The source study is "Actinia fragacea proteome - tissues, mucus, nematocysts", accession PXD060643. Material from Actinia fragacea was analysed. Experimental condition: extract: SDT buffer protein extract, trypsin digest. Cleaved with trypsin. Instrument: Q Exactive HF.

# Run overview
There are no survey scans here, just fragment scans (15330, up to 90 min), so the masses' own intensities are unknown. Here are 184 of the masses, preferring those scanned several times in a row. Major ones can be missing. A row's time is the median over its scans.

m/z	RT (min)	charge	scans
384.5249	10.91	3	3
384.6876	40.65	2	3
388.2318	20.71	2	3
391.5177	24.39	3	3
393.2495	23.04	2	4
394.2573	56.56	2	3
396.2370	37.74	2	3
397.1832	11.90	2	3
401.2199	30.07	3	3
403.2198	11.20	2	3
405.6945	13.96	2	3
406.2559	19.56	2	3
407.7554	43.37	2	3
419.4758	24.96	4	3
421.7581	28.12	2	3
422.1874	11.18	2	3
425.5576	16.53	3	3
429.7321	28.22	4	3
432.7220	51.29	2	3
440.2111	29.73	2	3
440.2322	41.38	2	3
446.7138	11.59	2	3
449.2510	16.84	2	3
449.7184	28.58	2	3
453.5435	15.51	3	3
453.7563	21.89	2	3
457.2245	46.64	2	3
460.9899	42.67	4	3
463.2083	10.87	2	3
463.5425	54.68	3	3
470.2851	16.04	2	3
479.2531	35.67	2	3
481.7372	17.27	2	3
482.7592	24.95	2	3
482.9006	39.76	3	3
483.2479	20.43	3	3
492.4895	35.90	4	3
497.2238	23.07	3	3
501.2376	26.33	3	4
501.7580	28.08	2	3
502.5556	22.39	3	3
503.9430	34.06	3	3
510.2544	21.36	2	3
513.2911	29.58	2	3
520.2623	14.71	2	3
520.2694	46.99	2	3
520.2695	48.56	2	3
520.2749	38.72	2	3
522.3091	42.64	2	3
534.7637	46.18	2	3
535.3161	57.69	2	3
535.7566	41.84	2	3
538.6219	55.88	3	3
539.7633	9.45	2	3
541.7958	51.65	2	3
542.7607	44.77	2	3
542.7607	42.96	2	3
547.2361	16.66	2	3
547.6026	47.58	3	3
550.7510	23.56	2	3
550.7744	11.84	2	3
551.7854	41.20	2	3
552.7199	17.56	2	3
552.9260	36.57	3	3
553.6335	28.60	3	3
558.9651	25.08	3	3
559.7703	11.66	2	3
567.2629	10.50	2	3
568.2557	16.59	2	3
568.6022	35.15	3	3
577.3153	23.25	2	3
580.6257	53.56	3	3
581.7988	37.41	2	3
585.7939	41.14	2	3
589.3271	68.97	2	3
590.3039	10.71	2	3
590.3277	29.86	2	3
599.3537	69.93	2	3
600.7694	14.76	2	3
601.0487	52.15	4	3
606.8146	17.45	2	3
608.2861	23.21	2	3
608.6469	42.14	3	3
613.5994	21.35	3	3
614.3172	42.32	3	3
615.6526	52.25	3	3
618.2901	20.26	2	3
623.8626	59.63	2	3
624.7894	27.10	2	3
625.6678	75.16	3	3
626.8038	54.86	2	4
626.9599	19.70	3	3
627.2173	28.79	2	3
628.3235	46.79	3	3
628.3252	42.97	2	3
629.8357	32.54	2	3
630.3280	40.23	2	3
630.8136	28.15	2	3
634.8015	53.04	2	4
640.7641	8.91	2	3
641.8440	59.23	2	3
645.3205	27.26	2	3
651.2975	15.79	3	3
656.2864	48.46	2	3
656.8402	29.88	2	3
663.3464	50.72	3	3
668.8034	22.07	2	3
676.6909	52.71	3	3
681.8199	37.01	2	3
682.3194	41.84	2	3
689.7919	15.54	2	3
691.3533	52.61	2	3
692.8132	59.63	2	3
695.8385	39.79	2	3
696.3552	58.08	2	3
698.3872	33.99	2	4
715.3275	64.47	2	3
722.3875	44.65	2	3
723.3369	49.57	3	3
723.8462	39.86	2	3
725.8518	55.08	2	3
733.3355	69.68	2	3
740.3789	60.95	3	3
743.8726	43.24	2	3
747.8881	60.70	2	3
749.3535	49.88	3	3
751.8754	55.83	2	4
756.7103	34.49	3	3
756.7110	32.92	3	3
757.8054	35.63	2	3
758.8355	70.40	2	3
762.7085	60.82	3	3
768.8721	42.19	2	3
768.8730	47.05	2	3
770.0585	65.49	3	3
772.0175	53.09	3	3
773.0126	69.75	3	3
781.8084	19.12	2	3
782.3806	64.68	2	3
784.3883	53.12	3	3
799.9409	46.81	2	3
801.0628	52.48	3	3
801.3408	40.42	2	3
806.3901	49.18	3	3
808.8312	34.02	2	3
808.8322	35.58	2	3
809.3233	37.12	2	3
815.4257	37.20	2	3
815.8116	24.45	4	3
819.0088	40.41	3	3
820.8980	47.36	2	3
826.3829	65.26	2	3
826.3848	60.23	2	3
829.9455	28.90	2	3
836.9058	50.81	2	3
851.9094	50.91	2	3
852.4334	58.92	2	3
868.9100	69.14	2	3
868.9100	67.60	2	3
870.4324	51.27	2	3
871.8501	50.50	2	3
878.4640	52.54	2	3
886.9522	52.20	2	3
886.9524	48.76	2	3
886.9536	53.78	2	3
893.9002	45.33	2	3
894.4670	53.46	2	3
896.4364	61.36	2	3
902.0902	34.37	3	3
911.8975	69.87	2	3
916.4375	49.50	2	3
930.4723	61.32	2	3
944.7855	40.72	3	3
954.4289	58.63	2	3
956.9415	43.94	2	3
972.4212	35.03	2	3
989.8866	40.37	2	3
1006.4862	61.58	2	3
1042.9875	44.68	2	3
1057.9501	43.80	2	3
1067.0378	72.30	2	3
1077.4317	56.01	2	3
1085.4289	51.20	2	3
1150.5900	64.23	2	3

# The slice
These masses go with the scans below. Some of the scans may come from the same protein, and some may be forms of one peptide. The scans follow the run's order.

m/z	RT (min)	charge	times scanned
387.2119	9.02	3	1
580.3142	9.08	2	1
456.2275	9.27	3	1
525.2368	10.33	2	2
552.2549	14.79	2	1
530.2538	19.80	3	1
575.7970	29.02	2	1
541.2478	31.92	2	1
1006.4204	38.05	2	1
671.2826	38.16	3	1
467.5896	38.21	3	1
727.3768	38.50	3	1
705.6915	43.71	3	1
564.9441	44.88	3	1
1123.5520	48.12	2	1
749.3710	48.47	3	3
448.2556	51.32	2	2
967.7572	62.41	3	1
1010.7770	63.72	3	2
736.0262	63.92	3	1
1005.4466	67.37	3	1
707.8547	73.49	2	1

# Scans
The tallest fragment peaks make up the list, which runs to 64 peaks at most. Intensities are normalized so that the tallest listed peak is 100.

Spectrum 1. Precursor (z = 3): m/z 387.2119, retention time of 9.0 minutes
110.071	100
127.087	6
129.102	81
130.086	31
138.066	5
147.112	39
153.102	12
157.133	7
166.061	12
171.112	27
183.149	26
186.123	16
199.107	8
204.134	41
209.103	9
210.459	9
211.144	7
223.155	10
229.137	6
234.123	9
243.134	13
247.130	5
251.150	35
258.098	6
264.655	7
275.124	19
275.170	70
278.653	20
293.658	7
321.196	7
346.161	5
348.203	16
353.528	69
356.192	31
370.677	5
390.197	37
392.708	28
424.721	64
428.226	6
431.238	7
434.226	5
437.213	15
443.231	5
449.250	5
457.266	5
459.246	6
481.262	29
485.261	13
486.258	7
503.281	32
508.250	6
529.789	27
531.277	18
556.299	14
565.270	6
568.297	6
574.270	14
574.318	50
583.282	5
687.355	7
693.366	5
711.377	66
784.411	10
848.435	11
Best candidate: TPLHHAIDAGK
Chance of being right: 99%
Runners-up: nothing close
Peak annotations: 110.071: immonium H | 129.102: y1-H2O | 130.086: y1-NH3 | 147.112: y1 | 171.112: a2 | 183.149: internal-PL-CO | 186.123: y2-H2O | 199.107: b2 | 204.134: y2 | 209.103: internal-HA | 211.144: internal-PL | 223.155: internal-LH-CO | 247.130: internal-HH-CO | 251.150: internal-LH | 275.124: internal-HH | 275.170: y3 | 293.658: b5^2+ | 346.161: internal-HHA | 348.203: internal-PLH | 353.528: y10^3+ | 356.192: y7^2+ | 390.197: y4 | 424.721: y8^2+ | 431.238: b4-H2O | 434.226: b8-H2O^2+ | 437.213: internal-HAID | 443.231: b8^2+ | 449.250: b4 | 459.246: internal-LHHA | 481.262: y9^2+ | 485.261: internal-PLHH | 486.258: y5-NH3 | 503.281: y5 | 529.789: y10^2+ | 556.299: internal-PLHHA | 568.297: b5-H2O | 574.318: y6 | 693.366: y7-H2O | 711.377: y7 | 848.435: y8

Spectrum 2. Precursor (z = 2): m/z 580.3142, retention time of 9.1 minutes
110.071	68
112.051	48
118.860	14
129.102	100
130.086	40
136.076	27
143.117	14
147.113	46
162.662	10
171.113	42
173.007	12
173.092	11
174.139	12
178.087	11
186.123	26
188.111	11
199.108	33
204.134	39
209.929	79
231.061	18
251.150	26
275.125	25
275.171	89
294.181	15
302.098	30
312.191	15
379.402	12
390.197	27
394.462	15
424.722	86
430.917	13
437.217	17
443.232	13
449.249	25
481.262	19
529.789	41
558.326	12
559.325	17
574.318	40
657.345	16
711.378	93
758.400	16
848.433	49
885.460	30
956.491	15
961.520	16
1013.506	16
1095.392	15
The same neutral mass as scan 1, in a different charge state and at about the same time. Shared peaks include scan 1's y3, y4, y6, y7, y8, y8^2+, y9^2+ and y10^2+.
Best candidate: TPLHHAIDAGK
Chance of being right: 99%
Runners-up: nothing close
Peak annotations: 110.071: immonium H | 129.102: y1-H2O | 130.086: y1-NH3 | 147.113: y1 | 171.113: a2 | 186.123: y2-H2O | 199.108: b2 | 204.134: y2 | 251.150: internal-LH | 275.125: internal-HH | 275.171: y3 | 294.181: b3-H2O | 312.191: b3 | 390.197: y4 | 424.722: y8^2+ | 443.232: b8^2+ | 449.249: b4 | 481.262: y9^2+ | 529.789: y10^2+ | 574.318: y6 | 657.345: b6 | 711.378: y7 | 848.433: y8 | 885.460: b8 | 956.491: b9 | 961.520: y9 | 1013.506: b10

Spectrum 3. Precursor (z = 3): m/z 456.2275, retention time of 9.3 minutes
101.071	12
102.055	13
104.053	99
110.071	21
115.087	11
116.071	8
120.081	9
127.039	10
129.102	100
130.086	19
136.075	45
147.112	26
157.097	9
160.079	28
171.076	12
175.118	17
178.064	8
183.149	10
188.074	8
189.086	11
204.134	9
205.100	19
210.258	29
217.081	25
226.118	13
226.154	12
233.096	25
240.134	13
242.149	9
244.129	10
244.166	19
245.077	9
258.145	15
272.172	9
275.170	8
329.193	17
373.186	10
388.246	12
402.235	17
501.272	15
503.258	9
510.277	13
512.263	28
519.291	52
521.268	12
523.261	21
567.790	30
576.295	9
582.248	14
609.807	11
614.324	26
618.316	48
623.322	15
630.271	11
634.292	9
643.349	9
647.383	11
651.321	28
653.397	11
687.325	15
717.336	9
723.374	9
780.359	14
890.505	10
Best candidate: MTDEDKKPFQK
Chance of being right: 99%
Runners-up: nothing close
Peak annotations: 101.071: immonium Q | 102.055: immonium E | 104.053: immonium M | 120.081: immonium F | 129.102: y1-H2O | 130.086: y1-NH3 | 147.112: y1 | 205.100: a2 | 233.096: b2 | 258.145: y2-NH3 | 275.170: y2 | 373.186: internal-PFQ | 388.246: y6^2+ | 501.272: y8-H2O^2+ | 510.277: y8^2+ | 519.291: y4 | 567.790: y9^2+ | 609.807: y10-NH3^2+ | 618.316: y10^2+ | 647.383: y5 | 890.505: y7

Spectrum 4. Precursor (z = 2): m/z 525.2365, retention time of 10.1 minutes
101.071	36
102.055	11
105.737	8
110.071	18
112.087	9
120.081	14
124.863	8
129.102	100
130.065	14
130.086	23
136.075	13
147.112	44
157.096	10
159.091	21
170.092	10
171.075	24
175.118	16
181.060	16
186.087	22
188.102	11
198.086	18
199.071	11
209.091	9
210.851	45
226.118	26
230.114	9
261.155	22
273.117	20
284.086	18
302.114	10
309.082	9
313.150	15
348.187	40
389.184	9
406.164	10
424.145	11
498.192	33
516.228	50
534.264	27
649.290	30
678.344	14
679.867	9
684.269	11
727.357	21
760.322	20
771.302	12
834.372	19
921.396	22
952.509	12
Best candidate: QSGQDWSNK
Chance of being right: 99%
Runners-up: nothing close
Peak annotations: 101.071: a1 | 129.102: y1-H2O | 130.086: y1-NH3 | 147.112: y1 | 159.091: immonium W | 186.087: internal-GQ | 188.102: a2 | 198.086: b2-H2O | 199.071: b2-NH3 | 261.155: y2 | 273.117: b3 | 302.114: internal-DW | 348.187: y3 | 389.184: y6^2+ | 498.192: b5-H2O | 516.228: precursor-H2O^2+ | 534.264: y4 | 649.290: y5 | 684.269: b6-H2O | 760.322: y6-NH3 | 771.302: b7-H2O | 834.372: y7 | 921.396: y8

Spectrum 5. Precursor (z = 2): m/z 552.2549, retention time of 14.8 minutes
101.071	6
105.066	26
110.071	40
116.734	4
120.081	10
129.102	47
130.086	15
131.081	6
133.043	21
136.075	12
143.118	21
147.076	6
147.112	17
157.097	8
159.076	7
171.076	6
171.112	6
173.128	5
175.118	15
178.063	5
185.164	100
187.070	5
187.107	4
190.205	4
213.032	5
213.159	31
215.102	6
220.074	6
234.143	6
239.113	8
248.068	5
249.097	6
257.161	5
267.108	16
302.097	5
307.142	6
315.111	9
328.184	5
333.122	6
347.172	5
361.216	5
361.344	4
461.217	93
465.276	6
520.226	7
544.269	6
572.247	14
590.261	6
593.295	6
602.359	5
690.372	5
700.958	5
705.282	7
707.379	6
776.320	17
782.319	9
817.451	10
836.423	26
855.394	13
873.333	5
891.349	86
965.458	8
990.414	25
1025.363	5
Best candidate: IVDADEPGC[Carbamidomethyl]K
Chance of being right: 99%
Runners-up: nothing close
Peak annotations: 129.102: y1-H2O | 130.086: y1-NH3 | 133.043: immonium C(cam) | 147.112: y1 | 159.076: internal-DA-CO | 185.164: a2 | 187.070: internal-DA | 187.107: internal-VD-CO | 213.159: b2 | 215.102: internal-VD | 302.097: internal-DAD | 307.142: y2 | 315.111: internal-PGC[Carbamidomethyl] | 328.184: b3 | 461.217: y4 | 572.247: y5-H2O | 590.261: y5 | 705.282: y6 | 776.320: y7 | 873.333: y8-H2O | 891.349: y8 | 990.414: y9

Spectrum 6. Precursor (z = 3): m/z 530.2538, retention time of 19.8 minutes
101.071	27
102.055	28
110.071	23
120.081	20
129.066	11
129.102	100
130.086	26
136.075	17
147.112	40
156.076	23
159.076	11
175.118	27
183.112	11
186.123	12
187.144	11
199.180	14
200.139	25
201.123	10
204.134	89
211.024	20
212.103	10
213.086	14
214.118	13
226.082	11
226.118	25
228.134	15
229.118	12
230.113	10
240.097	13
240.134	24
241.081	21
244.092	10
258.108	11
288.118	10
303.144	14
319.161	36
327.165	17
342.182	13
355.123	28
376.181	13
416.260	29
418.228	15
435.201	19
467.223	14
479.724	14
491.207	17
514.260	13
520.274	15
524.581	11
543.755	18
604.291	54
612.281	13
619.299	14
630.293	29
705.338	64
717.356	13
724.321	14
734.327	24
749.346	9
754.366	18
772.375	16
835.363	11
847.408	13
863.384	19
Best candidate: QENIEQLDKDGDGK
Chance of being right: 99%
Runners-up: nothing close
Peak annotations: 101.071: a1 | 102.055: immonium E | 129.102: y1-H2O | 130.086: y1-NH3 | 147.112: y1 | 186.123: y2-H2O | 204.134: y2 | 230.113: a2 | 240.097: b2-H2O | 241.081: b2-NH3 | 258.108: b2 | 319.161: y3 | 355.123: b3-NH3 | 376.181: y4 | 467.223: b4-H2O | 479.724: y9-NH3^2+ | 491.207: y5 | 524.581: precursor-NH3^3+ | 543.755: y10-H2O^2+ | 619.299: y6 | 724.321: b6-H2O | 734.327: y7 | 847.408: y8

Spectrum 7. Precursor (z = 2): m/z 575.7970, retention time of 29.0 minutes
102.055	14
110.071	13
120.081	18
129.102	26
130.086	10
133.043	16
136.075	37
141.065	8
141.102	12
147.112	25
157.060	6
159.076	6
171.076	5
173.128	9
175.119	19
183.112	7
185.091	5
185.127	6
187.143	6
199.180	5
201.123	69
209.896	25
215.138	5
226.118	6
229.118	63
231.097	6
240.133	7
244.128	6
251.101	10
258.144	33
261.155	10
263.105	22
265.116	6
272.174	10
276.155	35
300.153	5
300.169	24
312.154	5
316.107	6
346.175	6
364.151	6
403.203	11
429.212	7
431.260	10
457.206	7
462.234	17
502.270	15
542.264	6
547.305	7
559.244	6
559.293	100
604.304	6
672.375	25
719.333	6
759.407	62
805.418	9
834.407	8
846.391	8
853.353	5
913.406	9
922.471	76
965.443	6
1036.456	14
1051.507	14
Best candidate: VEYSIGVNNR
Chance of being right: 99%
Runners-up: nothing close
Peak annotations: 102.055: immonium E | 136.075: immonium Y | 175.119: y1 | 201.123: a2 | 229.118: b2 | 240.133: internal-SIG-H2O | 251.101: internal-YS | 258.144: internal-SIG | 403.203: y3 | 502.270: y4 | 542.264: y5-NH3 | 559.293: y5 | 672.375: y6 | 759.407: y7 | 922.471: y8 | 1051.507: y9

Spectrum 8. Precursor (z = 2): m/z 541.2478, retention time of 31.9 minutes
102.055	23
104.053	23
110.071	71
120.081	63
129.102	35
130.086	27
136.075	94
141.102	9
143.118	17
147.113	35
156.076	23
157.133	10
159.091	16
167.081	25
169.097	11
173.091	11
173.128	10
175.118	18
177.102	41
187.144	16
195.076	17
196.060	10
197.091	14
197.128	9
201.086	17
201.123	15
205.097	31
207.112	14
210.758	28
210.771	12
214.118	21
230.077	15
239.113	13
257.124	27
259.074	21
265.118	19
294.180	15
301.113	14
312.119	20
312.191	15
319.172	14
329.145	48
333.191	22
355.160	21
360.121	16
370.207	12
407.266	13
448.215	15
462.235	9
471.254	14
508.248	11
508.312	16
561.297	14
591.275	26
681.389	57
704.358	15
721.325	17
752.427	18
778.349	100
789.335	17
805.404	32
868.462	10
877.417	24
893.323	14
Best candidate: EM[Oxidation]TLEEWK
Chance of being right: 99%
Runners-up: nothing close
Peak annotations: 102.055: a1 | 104.053: immonium M | 129.102: y1-H2O | 130.086: y1-NH3 | 147.113: y1 | 159.091: immonium W | 259.074: b2-H2O | 333.191: y2 | 360.121: b3-H2O | 462.235: y3 | 591.275: y4 | 704.358: y5 | 805.404: y6

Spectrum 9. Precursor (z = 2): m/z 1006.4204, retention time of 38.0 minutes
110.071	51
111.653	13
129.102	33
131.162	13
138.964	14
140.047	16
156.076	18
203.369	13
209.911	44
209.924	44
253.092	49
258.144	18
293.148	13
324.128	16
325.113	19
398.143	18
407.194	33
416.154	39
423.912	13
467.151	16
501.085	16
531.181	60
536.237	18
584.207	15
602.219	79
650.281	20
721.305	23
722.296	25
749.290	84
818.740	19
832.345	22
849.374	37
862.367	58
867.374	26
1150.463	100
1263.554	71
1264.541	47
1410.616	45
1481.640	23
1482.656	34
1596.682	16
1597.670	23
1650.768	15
Best candidate: YDHDAFLGEDQANEMEK
Chance of being right: 99%
Runners-up: nothing close
Peak annotations: 110.071: immonium H | 129.102: y1-H2O | 253.092: internal-DH | 258.144: y2-H2O | 324.128: internal-HDA | 398.143: b3-H2O | 407.194: y3 | 416.154: b3 | 531.181: b4 | 536.237: y4 | 584.207: b5-H2O | 602.219: b5 | 650.281: y5 | 749.290: b6 | 832.345: y7-NH3 | 849.374: y7 | 862.367: b7 | 867.374: y15^2+ | 1150.463: y10 | 1263.554: y11 | 1410.616: y12 | 1481.640: y13 | 1596.682: y14

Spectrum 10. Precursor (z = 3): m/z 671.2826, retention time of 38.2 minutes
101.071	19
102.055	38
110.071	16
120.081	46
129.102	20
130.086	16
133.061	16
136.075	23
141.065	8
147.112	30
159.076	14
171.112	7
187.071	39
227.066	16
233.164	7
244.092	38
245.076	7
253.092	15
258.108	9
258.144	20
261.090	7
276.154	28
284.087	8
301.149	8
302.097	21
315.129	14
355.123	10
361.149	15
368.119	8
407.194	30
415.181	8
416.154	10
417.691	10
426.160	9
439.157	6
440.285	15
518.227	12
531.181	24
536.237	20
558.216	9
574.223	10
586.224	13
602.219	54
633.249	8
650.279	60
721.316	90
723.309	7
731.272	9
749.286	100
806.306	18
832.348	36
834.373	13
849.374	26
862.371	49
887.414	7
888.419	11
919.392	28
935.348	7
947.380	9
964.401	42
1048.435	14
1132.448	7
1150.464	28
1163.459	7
Same neutral mass as scan 9, at another charge and at about the same time. Recurring here: that scan's b5, b6, b7, y3, y4, y5, y7 and y10.
Best candidate: YDHDAFLGEDQANEMEK
Chance of being right: 99%
Runners-up: nothing close
Peak annotations: 101.071: immonium Q | 102.055: immonium E | 110.071: immonium H | 120.081: immonium F | 129.102: y1-H2O | 130.086: y1-NH3 | 136.075: immonium Y | 147.112: y1 | 159.076: internal-DA-CO | 171.112: internal-LG | 187.071: internal-DA | 227.066: internal-ED-H2O | 244.092: internal-DQ | 245.076: internal-ED | 253.092: internal-DH | 258.144: y2-H2O | 261.090: internal-EM | 276.154: y2 | 284.087: internal-GED-H2O | 302.097: internal-GED | 315.129: internal-DQA | 368.119: internal-DHD | 407.194: y3 | 415.181: internal-LGED | 416.154: b3 | 439.157: internal-DHDA | 518.227: y4-H2O | 531.181: b4 | 536.237: y4 | 574.223: a5 | 602.219: b5 | 633.249: y5-NH3 | 650.279: y5 | 721.316: y6 | 731.272: b6-H2O | 749.286: b6 | 832.348: y7-NH3 | 834.373: a7 | 849.374: y7 | 862.371: b7 | 919.392: b8 | 947.380: y8-NH3 | 964.401: y8 | 1048.435: b9 | 1132.448: y10-H2O | 1150.464: y10 | 1163.459: b10

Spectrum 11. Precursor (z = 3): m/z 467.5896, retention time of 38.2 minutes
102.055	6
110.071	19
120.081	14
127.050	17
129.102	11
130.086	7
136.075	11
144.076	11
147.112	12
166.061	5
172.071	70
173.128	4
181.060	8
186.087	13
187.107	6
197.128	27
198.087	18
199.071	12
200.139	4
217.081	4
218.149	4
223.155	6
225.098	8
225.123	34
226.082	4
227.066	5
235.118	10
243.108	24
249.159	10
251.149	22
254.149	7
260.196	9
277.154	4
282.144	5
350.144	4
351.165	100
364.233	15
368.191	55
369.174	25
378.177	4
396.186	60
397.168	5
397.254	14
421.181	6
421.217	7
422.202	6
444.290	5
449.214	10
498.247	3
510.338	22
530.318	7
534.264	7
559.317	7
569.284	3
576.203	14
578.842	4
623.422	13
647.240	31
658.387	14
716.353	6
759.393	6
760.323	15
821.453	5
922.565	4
Best candidate: Q[Deamidated]DPHDALILHLK
Chance of being right: 99%
Runners-up: nothing close
Peak annotations: 102.055: a1 | 110.071: immonium H | 129.102: y1-H2O | 130.086: y1-NH3 | 147.112: y1 | 217.081: a2 | 227.066: b2-H2O | 260.196: y2 | 350.144: internal-DPH | 364.233: internal-ILH | 397.254: y3 | 421.181: internal-PHDA | 510.338: y4 | 530.318: y9^2+ | 534.264: internal-PHDAL | 576.203: b5-H2O | 578.842: y10^2+ | 623.422: y5 | 647.240: b6-H2O | 760.323: b7-H2O | 922.565: y8

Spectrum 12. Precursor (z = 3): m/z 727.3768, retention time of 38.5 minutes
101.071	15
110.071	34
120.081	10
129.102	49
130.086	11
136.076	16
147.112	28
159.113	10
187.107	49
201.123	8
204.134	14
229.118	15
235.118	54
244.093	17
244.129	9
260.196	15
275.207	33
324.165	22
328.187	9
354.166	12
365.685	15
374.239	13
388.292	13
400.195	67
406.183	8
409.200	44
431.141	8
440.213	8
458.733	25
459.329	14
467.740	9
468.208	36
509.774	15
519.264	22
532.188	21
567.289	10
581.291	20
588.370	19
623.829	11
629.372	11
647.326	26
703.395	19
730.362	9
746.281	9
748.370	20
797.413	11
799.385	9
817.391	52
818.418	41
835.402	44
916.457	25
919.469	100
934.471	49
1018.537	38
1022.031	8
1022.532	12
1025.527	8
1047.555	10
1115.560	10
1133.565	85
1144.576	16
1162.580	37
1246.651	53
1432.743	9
Best candidate: HPGNIQTSVLDVTDDEAIKK
Chance of being right: 99%
Runners-up: nothing close
Peak annotations: 101.071: immonium Q | 110.071: immonium H | 129.102: y1-H2O | 130.086: y1-NH3 | 147.112: y1 | 159.113: internal-SV-CO | 187.107: internal-SV | 201.123: internal-VT | 229.118: internal-LD | 235.118: b2 | 275.207: y2 | 324.165: b6^2+ | 328.187: internal-VLD | 365.685: b7-H2O^2+ | 388.292: y3 | 406.183: b4 | 409.200: b8-H2O^2+ | 431.141: internal-DDEA | 458.733: b9-H2O^2+ | 459.329: y4 | 467.740: b9^2+ | 509.774: y9^2+ | 519.264: b5 | 567.289: y10^2+ | 588.370: y5 | 623.829: y11^2+ | 647.326: b6 | 703.395: y6 | 730.362: b7-H2O | 748.370: b7 | 817.391: b8-H2O | 818.418: y7 | 835.402: b8 | 916.457: b9-H2O | 919.469: y8 | 934.471: b9 | 1018.537: y9 | 1022.031: y19^2+ | 1022.532: y19^2+ isotope | 1047.555: b10 | 1115.560: y10-H2O | 1133.565: y10 | 1144.576: b11-H2O | 1162.580: b11 | 1246.651: y11 | 1432.743: y13

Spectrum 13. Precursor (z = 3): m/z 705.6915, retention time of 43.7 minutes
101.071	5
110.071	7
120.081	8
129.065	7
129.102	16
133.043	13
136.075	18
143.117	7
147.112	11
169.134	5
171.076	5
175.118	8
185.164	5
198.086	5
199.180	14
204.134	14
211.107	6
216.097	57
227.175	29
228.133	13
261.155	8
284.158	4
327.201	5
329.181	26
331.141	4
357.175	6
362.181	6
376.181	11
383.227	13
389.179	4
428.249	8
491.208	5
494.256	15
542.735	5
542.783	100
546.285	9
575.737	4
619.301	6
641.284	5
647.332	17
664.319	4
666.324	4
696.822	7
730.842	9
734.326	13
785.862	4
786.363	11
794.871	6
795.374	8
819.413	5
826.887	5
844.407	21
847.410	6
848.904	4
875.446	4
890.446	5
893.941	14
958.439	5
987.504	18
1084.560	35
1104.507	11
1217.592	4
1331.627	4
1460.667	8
Compared with scan 6, this peptide measures about 526.31 Da heavier. Recurring here: that scan's y1, y2, y4, y5, y6, y7 and y8.
Best candidate: TNLVVQENIEQLDKDGDGK
Chance of being right: 99%
Runners-up: nothing close
Peak annotations: 101.071: immonium Q | 129.102: y1-H2O | 147.112: y1 | 198.086: b2-H2O | 204.134: y2 | 216.097: b2 | 327.201: internal-NLV | 329.181: b3 | 357.175: internal-VQE | 376.181: y4 | 428.249: b4 | 491.208: y5 | 619.301: y6 | 666.324: y12^2+ | 730.842: y13^2+ | 734.326: y7 | 785.862: y14-H2O^2+ | 786.363: y14-NH3^2+ | 794.871: y14^2+ | 795.374: y14^2+ isotope | 844.407: y15^2+ | 847.410: y8 | 890.446: b16-NH3^2+ | 893.941: y16^2+ | 958.439: y9-NH3 | 1104.507: y10 | 1217.592: y11 | 1331.627: y12 | 1460.667: y13

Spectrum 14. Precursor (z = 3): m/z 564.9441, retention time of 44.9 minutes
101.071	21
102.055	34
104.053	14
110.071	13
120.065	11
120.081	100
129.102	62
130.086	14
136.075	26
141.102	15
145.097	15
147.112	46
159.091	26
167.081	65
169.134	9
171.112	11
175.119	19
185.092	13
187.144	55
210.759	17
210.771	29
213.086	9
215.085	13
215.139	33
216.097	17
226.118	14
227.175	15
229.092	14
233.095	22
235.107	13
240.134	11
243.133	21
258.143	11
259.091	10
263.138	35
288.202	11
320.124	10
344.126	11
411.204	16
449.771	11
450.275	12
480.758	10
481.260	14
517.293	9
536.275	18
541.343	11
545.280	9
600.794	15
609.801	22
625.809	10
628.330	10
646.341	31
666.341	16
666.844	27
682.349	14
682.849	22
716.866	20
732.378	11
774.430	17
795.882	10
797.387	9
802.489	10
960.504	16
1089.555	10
Best candidate: EMTLEEWKEIQEK
Chance of being right: 99%
Runners-up: nothing close
Peak annotations: 101.071: immonium Q | 102.055: a1 | 104.053: immonium M | 129.102: y1-H2O | 130.086: y1-NH3 | 147.112: y1 | 159.091: immonium W | 233.095: a2 | 258.143: y2-H2O | 344.126: b3-H2O | 480.758: y7^2+ | 517.293: y4 | 536.275: y8-H2O^2+ | 545.280: y8^2+ | 600.794: y9-H2O^2+ | 609.801: y9^2+ | 628.330: y5-H2O | 646.341: y5 | 666.341: y10^2+ | 716.866: y11^2+ | 774.430: y6 | 960.504: y7 | 1089.555: y8

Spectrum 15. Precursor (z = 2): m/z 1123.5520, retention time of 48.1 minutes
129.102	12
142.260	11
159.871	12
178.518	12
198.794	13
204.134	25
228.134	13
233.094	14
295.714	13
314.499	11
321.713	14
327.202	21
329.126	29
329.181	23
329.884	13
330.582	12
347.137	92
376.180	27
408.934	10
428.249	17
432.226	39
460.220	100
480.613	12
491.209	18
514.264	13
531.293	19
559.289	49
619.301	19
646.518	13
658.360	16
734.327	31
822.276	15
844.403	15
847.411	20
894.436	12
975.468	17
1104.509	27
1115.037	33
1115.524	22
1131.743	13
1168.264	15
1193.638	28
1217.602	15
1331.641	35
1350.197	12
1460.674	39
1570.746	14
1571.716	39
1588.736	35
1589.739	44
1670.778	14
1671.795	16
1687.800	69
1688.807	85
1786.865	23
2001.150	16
Relative to scan 13, this peptide measures about 131.04 Da heavier. Shared peaks include that scan's y6, y7, y8, y10, y11, y12, y13 and y15^2+. Moved by the same mass: that scan's b2 to 347.137 (b3 here), b3 to 460.220 (b4 here), b4 to 559.289 (b5 here).
Best candidate: MTNLVVQENIEQLDKDGDGK
Chance of being right: 99%
Runners-up: nothing close
Peak annotations: 129.102: y1-H2O | 204.134: y2 | 228.134: internal-NL | 233.094: b2 | 327.202: internal-NLV | 329.126: b3-H2O | 329.181: internal-TNL | 347.137: b3 | 376.180: y4 | 428.249: internal-TNLV | 432.226: a4 | 460.220: b4 | 491.209: y5 | 531.293: a5 | 559.289: b5 | 619.301: y6 | 658.360: b6 | 734.327: y7 | 844.403: y15^2+ | 847.411: y8 | 975.468: y9 | 1104.509: y10 | 1115.037: precursor-NH3^2+ | 1217.602: y11 | 1331.641: y12 | 1460.674: y13 | 1571.716: y14-NH3 | 1588.736: y14 | 1589.739: y14 isotope | 1670.778: y15-NH3 | 1671.795: y15-NH3 isotope | 1687.800: y15 | 1688.807: y15 isotope | 1786.865: y16

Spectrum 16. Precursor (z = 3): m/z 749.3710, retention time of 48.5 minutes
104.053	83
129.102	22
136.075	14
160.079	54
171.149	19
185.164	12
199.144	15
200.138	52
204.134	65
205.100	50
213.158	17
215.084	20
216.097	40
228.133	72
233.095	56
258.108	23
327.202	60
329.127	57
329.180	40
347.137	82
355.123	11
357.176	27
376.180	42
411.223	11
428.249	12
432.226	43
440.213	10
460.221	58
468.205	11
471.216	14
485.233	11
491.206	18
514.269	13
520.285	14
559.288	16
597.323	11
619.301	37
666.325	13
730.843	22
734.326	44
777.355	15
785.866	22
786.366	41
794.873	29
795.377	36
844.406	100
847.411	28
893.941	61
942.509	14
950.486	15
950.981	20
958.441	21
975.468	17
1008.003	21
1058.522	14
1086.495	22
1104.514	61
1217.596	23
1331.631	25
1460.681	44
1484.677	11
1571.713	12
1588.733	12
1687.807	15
The same neutral mass as scan 15, in a different charge state and at about the same time. Shared peaks include scan 15's y9, y10, y11, y12, y13, y14, y15 and y15^2+.
Best candidate: MTNLVVQENIEQLDKDGDGK
Chance of being right: 99%
Runners-up: nothing close
Peak annotations: 104.053: immonium M | 129.102: y1-H2O | 171.149: internal-VV-CO | 185.164: internal-LV-CO | 199.144: internal-VV | 200.138: internal-NL-CO | 204.134: y2 | 205.100: a2 | 213.158: internal-LV | 215.084: b2-H2O | 216.097: internal-TN | 228.133: internal-NL | 233.095: b2 | 258.108: internal-QE | 327.202: internal-NLV | 329.127: b3-H2O | 329.180: internal-TNL | 347.137: b3 | 357.176: internal-VQE | 376.180: y4 | 428.249: internal-TNLV | 432.226: a4 | 460.221: b4 | 471.216: internal-VQEN | 485.233: internal-QENI | 491.206: y5 | 559.288: b5 | 619.301: y6 | 666.325: y12^2+ | 730.843: y13^2+ | 734.326: y7 | 785.866: y14-H2O^2+ | 786.366: y14-NH3^2+ | 794.873: y14^2+ | 795.377: y14^2+ isotope | 844.406: y15^2+ | 847.411: y8 | 893.941: y16^2+ | 950.486: y17^2+ | 950.981: y17^2+ isotope | 958.441: y9-NH3 | 975.468: y9 | 1086.495: y10-H2O | 1104.514: y10 | 1217.596: y11 | 1331.631: y12 | 1460.681: y13 | 1571.713: y14-NH3 | 1588.733: y14 | 1687.807: y15

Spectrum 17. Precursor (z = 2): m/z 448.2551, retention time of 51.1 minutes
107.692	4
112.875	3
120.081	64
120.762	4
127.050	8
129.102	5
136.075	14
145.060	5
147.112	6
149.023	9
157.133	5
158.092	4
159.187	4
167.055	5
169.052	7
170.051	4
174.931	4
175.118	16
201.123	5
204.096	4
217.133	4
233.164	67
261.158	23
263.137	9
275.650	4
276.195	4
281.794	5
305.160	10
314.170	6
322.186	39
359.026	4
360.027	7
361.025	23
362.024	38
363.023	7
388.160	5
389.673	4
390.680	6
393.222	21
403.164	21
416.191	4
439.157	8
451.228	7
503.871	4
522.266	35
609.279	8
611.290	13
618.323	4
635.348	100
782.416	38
Best candidate: IFLAEFR
Chance of being right: 99%
Runners-up: nothing close
Peak annotations: 120.081: immonium F | 158.092: y1-NH3 | 175.118: y1 | 233.164: a2 | 261.158: b2 | 305.160: y2-NH3 | 314.170: internal-LAE | 322.186: y2 | 451.228: y3 | 522.266: y4 | 618.323: y5-NH3 | 635.348: y5 | 782.416: y6

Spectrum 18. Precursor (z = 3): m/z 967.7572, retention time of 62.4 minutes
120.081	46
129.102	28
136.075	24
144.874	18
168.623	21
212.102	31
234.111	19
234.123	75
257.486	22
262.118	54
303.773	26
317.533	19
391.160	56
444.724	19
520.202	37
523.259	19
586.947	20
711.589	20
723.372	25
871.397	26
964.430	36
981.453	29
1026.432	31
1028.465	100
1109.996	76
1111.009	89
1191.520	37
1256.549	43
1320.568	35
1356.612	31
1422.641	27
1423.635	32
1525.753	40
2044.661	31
Best candidate: NFEEYYGAGESEGIMKDEESLNSFR
Chance of being right: 90%
Runners-up: nothing close
Peak annotations: 120.081: immonium F | 136.075: immonium Y | 234.123: a2 | 262.118: b2 | 391.160: b3 | 520.202: b4 | 523.259: y4 | 723.372: y6 | 871.397: y15^2+ | 964.430: y17^2+ | 981.453: y8 | 1028.465: y19^2+ | 1109.996: y20^2+ | 1191.520: y21^2+ | 1320.568: y23^2+

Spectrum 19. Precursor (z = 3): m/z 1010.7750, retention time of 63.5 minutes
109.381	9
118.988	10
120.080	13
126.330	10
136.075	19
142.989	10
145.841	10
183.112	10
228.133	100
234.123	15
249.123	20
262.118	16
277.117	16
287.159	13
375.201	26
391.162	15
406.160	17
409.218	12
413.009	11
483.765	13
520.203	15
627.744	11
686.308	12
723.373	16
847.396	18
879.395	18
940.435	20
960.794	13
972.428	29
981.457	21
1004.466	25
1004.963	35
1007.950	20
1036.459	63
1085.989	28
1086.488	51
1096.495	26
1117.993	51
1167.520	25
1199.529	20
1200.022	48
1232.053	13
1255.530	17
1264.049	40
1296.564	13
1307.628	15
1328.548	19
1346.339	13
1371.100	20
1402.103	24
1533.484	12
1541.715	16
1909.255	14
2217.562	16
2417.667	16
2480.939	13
Best candidate: INFEEYYGAGESEGIM[Oxidation]KDEESLNSFR
Chance of being right: 90%
Runners-up: nothing close
Peak annotations: 120.080: immonium F | 136.075: immonium Y | 228.133: b2 | 234.123: internal-NF-CO | 249.123: internal-FE-CO | 262.118: internal-NF | 277.117: internal-FE | 375.201: b3 | 391.162: internal-NFE | 406.160: internal-FEE | 409.218: y3 | 520.203: internal-NFEE | 686.308: y11^2+ | 723.373: y6 | 847.396: y15-CH4SO^2+ | 879.395: y15^2+ | 940.435: y17-CH4SO^2+ | 972.428: y17^2+ | 981.457: y8 | 1004.466: y19-CH4SO^2+ | 1004.963: y19-CH4SO^2+ isotope | 1007.950: y18^2+ | 1036.459: y19^2+ | 1085.989: y20-CH4SO^2+ | 1086.488: y20-CH4SO^2+ isotope | 1096.495: y9 | 1117.993: y20^2+ | 1167.520: y21-CH4SO^2+ | 1199.529: y21^2+ | 1200.022: y21^2+ isotope | 1232.053: y22-CH4SO^2+ | 1255.530: b11-H2O | 1264.049: y22^2+ | 1296.564: y23-CH4SO^2+ | 1328.548: y23^2+ | 1402.103: y24^2+ | 1541.715: y13

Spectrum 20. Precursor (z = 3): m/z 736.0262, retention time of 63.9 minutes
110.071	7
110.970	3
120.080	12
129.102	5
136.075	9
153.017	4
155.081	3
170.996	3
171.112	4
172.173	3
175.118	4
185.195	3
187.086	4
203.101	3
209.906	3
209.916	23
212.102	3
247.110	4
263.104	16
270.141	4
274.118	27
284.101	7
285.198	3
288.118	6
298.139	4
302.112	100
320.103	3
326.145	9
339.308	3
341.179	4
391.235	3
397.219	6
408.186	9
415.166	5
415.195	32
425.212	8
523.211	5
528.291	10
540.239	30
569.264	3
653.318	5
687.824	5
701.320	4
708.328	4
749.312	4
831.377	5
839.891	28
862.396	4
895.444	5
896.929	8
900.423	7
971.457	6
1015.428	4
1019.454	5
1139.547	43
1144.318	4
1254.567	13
Best candidate: DWILPGGNVDPAAGEADHLMK
Chance of being right: 90%
Runners-up: nothing close
Peak annotations: 110.071: immonium H | 129.102: y1-H2O | 155.081: internal-PG | 212.102: internal-PGG | 274.118: a2 | 284.101: b2-H2O | 302.112: b2 | 326.145: internal-PGGN | 391.235: y3 | 415.195: b3 | 425.212: internal-PGGNV | 540.239: internal-PGGNVD | 831.377: y17-NH3^2+ | 839.891: y17^2+ | 900.423: y8 | 971.457: y9 | 1139.547: y11 | 1254.567: y12

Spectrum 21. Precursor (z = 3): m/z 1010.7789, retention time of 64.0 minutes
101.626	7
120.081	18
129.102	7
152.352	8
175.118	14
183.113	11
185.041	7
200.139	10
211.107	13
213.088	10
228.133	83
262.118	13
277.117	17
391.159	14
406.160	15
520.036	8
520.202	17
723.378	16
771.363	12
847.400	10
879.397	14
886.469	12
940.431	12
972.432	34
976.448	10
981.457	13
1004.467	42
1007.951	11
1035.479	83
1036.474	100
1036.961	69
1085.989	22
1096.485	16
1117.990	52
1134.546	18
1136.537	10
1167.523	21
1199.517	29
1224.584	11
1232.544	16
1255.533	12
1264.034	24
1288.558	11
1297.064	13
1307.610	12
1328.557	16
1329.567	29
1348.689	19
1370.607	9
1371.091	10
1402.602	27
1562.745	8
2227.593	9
The same precursor as scan 19. Recurring here: scan 19's y15^2+, y17^2+, y18^2+, y19^2+, y20^2+, y21^2+, y22^2+ and y23^2+.
Best candidate: INFEEYYGAGESEGIM[Oxidation]KDEESLNSFR
Chance of being right: 99%
Runners-up: nothing close
Peak annotations: 120.081: immonium F | 175.118: y1 | 200.139: a2 | 211.107: b2-NH3 | 228.133: b2 | 262.118: internal-NF | 277.117: internal-FE | 391.159: internal-NFE | 406.160: internal-FEE | 520.202: internal-NFEE | 723.378: y6 | 771.363: y13^2+ | 847.400: y15-CH4SO^2+ | 879.397: y15^2+ | 940.431: y17-CH4SO^2+ | 972.432: y17^2+ | 981.457: y8 | 1004.467: y19-CH4SO^2+ | 1007.951: y18^2+ | 1036.474: y19^2+ | 1085.989: y20-CH4SO^2+ | 1096.485: y9 | 1117.990: y20^2+ | 1167.523: y21-CH4SO^2+ | 1199.517: y21^2+ | 1224.584: y10 | 1255.533: b11-H2O | 1264.034: y22^2+ | 1307.610: y11-CH4SO | 1328.557: y23^2+

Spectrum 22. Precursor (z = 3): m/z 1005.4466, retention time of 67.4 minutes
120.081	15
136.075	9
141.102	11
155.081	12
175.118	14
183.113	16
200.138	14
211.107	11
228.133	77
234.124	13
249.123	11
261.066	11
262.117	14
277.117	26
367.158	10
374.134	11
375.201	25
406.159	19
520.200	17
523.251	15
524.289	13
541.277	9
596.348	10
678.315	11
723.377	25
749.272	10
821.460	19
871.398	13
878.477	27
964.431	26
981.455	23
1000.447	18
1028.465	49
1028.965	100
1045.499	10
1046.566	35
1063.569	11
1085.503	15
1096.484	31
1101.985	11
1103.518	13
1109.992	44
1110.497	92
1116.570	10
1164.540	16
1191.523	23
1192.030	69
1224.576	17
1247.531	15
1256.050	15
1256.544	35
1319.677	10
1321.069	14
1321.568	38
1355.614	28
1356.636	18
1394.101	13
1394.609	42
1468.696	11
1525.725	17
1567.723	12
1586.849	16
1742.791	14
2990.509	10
Against scan 19, this peptide measures about 15.99 Da lighter. The peaks in common include scan 19's b2, b3, y6, y8 and y9. Moved by the same mass, divided by the ion's charge: scan 19's y11^2+ to 678.315, y13 to 1525.725, y15^2+ to 871.398, y17^2+ to 964.431, y19^2+ to 1028.465.
Best candidate: INFEEYYGAGESEGIMKDEESLNSFR
Chance of being right: 99%
Runners-up: nothing close
Peak annotations: 120.081: immonium F | 136.075: immonium Y | 175.118: y1 | 200.138: a2 | 211.107: b2-NH3 | 228.133: b2 | 375.201: b3 | 406.159: internal-FEE | 520.200: internal-NFEE | 523.251: y4 | 678.315: y11^2+ | 723.377: y6 | 871.398: y15^2+ | 964.431: y17^2+ | 981.455: y8 | 1028.465: y19^2+ | 1028.965: y19^2+ isotope | 1096.484: y9 | 1109.992: y20^2+ | 1110.497: y20^2+ isotope | 1191.523: y21^2+ | 1224.576: y10 | 1247.531: y22-NH3^2+ | 1256.050: y22^2+ | 1256.544: y22^2+ isotope | 1355.614: y11 | 1394.101: y24^2+ | 1394.609: y24^2+ isotope | 1468.696: y12 | 1525.725: y13

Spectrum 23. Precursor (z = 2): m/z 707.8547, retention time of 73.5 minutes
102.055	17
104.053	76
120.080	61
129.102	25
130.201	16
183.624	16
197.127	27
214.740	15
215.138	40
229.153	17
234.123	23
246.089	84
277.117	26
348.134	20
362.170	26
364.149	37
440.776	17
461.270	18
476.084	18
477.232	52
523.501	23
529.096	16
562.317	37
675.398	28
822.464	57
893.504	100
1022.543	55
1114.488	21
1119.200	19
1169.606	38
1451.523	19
Best candidate: MNFEAFLTNSLK
Chance of being right: 99%
Runners-up: nothing close
Peak annotations: 102.055: immonium E | 104.053: immonium M | 120.080: immonium F | 129.102: y1-H2O | 197.127: internal-LT-H2O | 215.138: internal-LT | 246.089: b2 | 277.117: internal-FE | 461.270: y4 | 562.317: y5 | 675.398: y6 | 822.464: y7 | 893.504: y8 | 1022.543: y9 | 1169.606: y10

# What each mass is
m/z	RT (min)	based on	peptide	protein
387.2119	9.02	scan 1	TPLHHAIDAGK	Myotrophin-like (A0A6P8J7P5)
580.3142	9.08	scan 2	TPLHHAIDAGK	Myotrophin-like (A0A6P8J7P5)
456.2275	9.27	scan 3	MTDEDKKPFQK	High mobility group protein B1-like isoform X1 (A0A6P8HBL0)
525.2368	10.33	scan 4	QSGQDWSNK	Na(+)/H(+) exchange regulatory cofactor NHE-RF1-like (A0A6P8IG82)
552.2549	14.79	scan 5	IVDADEPGC[Carbamidomethyl]K	Uncharacterized protein LOC116291200 (A0A6P8HNJ6)
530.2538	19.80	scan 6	QENIEQLDKDGDGK	Reticulocalbin-3 (A0A6P8HTJ0)
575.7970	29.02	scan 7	VEYSIGVNNR	Plasminogen activator inhibitor 1 RNA-binding protein-like isoform X1 (A0A6P8IIE3)
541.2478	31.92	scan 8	EM[Oxidation]TLEEWK	Plasminogen activator inhibitor 1 RNA-binding protein-like isoform X1 (A0A6P8IIE3)
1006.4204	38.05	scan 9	YDHDAFLGEDQANEMEK	Reticulocalbin-3 (A0A6P8HTJ0)
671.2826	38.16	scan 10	YDHDAFLGEDQANEMEK	Reticulocalbin-3 (A0A6P8HTJ0)
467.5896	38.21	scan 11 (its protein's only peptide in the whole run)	Q[Deamidated]DPHDALILHLK	hydroxymethylbilane synthase (A0A6P8HTS0) (rests on one peptide)
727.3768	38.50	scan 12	HPGNIQTSVLDVTDDEAIKK	Dehydrogenase/reductase SDR family member 6 (A0A6P8HG57)
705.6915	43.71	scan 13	TNLVVQENIEQLDKDGDGK	Reticulocalbin-3 (A0A6P8HTJ0)
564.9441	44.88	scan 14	EMTLEEWKEIQEK	Plasminogen activator inhibitor 1 RNA-binding protein-like isoform X1 (A0A6P8IIE3)
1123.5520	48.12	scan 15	MTNLVVQENIEQLDKDGDGK	Reticulocalbin-3 (A0A6P8HTJ0)
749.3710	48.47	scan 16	MTNLVVQENIEQLDKDGDGK	Reticulocalbin-3 (A0A6P8HTJ0)
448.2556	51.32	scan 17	IFLAEFR	High mobility group protein B1-like isoform X1 (A0A6P8HBL0)
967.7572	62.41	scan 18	NFEEYYGAGESEGIMKDEESLNSFR	Reticulocalbin-3 (A0A6P8HTJ0)
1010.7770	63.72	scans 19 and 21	INFEEYYGAGESEGIM[Oxidation]KDEESLNSFR	Reticulocalbin-3 (A0A6P8HTJ0)
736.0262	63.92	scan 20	DWILPGGNVDPAAGEADHLMK	Reticulocalbin-3 (A0A6P8HTJ0)
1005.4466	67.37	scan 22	INFEEYYGAGESEGIMKDEESLNSFR	Reticulocalbin-3 (A0A6P8HTJ0)
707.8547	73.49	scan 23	MNFEAFLTNSLK	Aminopeptidase (A0A6P8I2F1)

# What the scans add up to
- Scans 3 and 17: 2 peptides of High mobility group protein B1-like isoform X1 (LOC116287348, A0A6P8HBL0, Actinia tenebrosa). These scans cover residues 109-119 and 154-160 of its 258 residues.
- Scans 6, 9, 10, 13, 15, 16, 18, 19, 20, 21 and 22: 7 peptides of Reticulocalbin-3 (LOC116295890, A0A6P8HTJ0, Actinia tenebrosa). These scans cover residues 51-67, 191-236 and 258-278 of its 318 residues.
- Scans 7, 8 and 14: 3 peptides of Plasminogen activator inhibitor 1 RNA-binding protein-like isoform X1 (LOC116301688, A0A6P8IIE3, Actinia tenebrosa). These scans cover residues 4-13 and 264-276 of its 402 residues.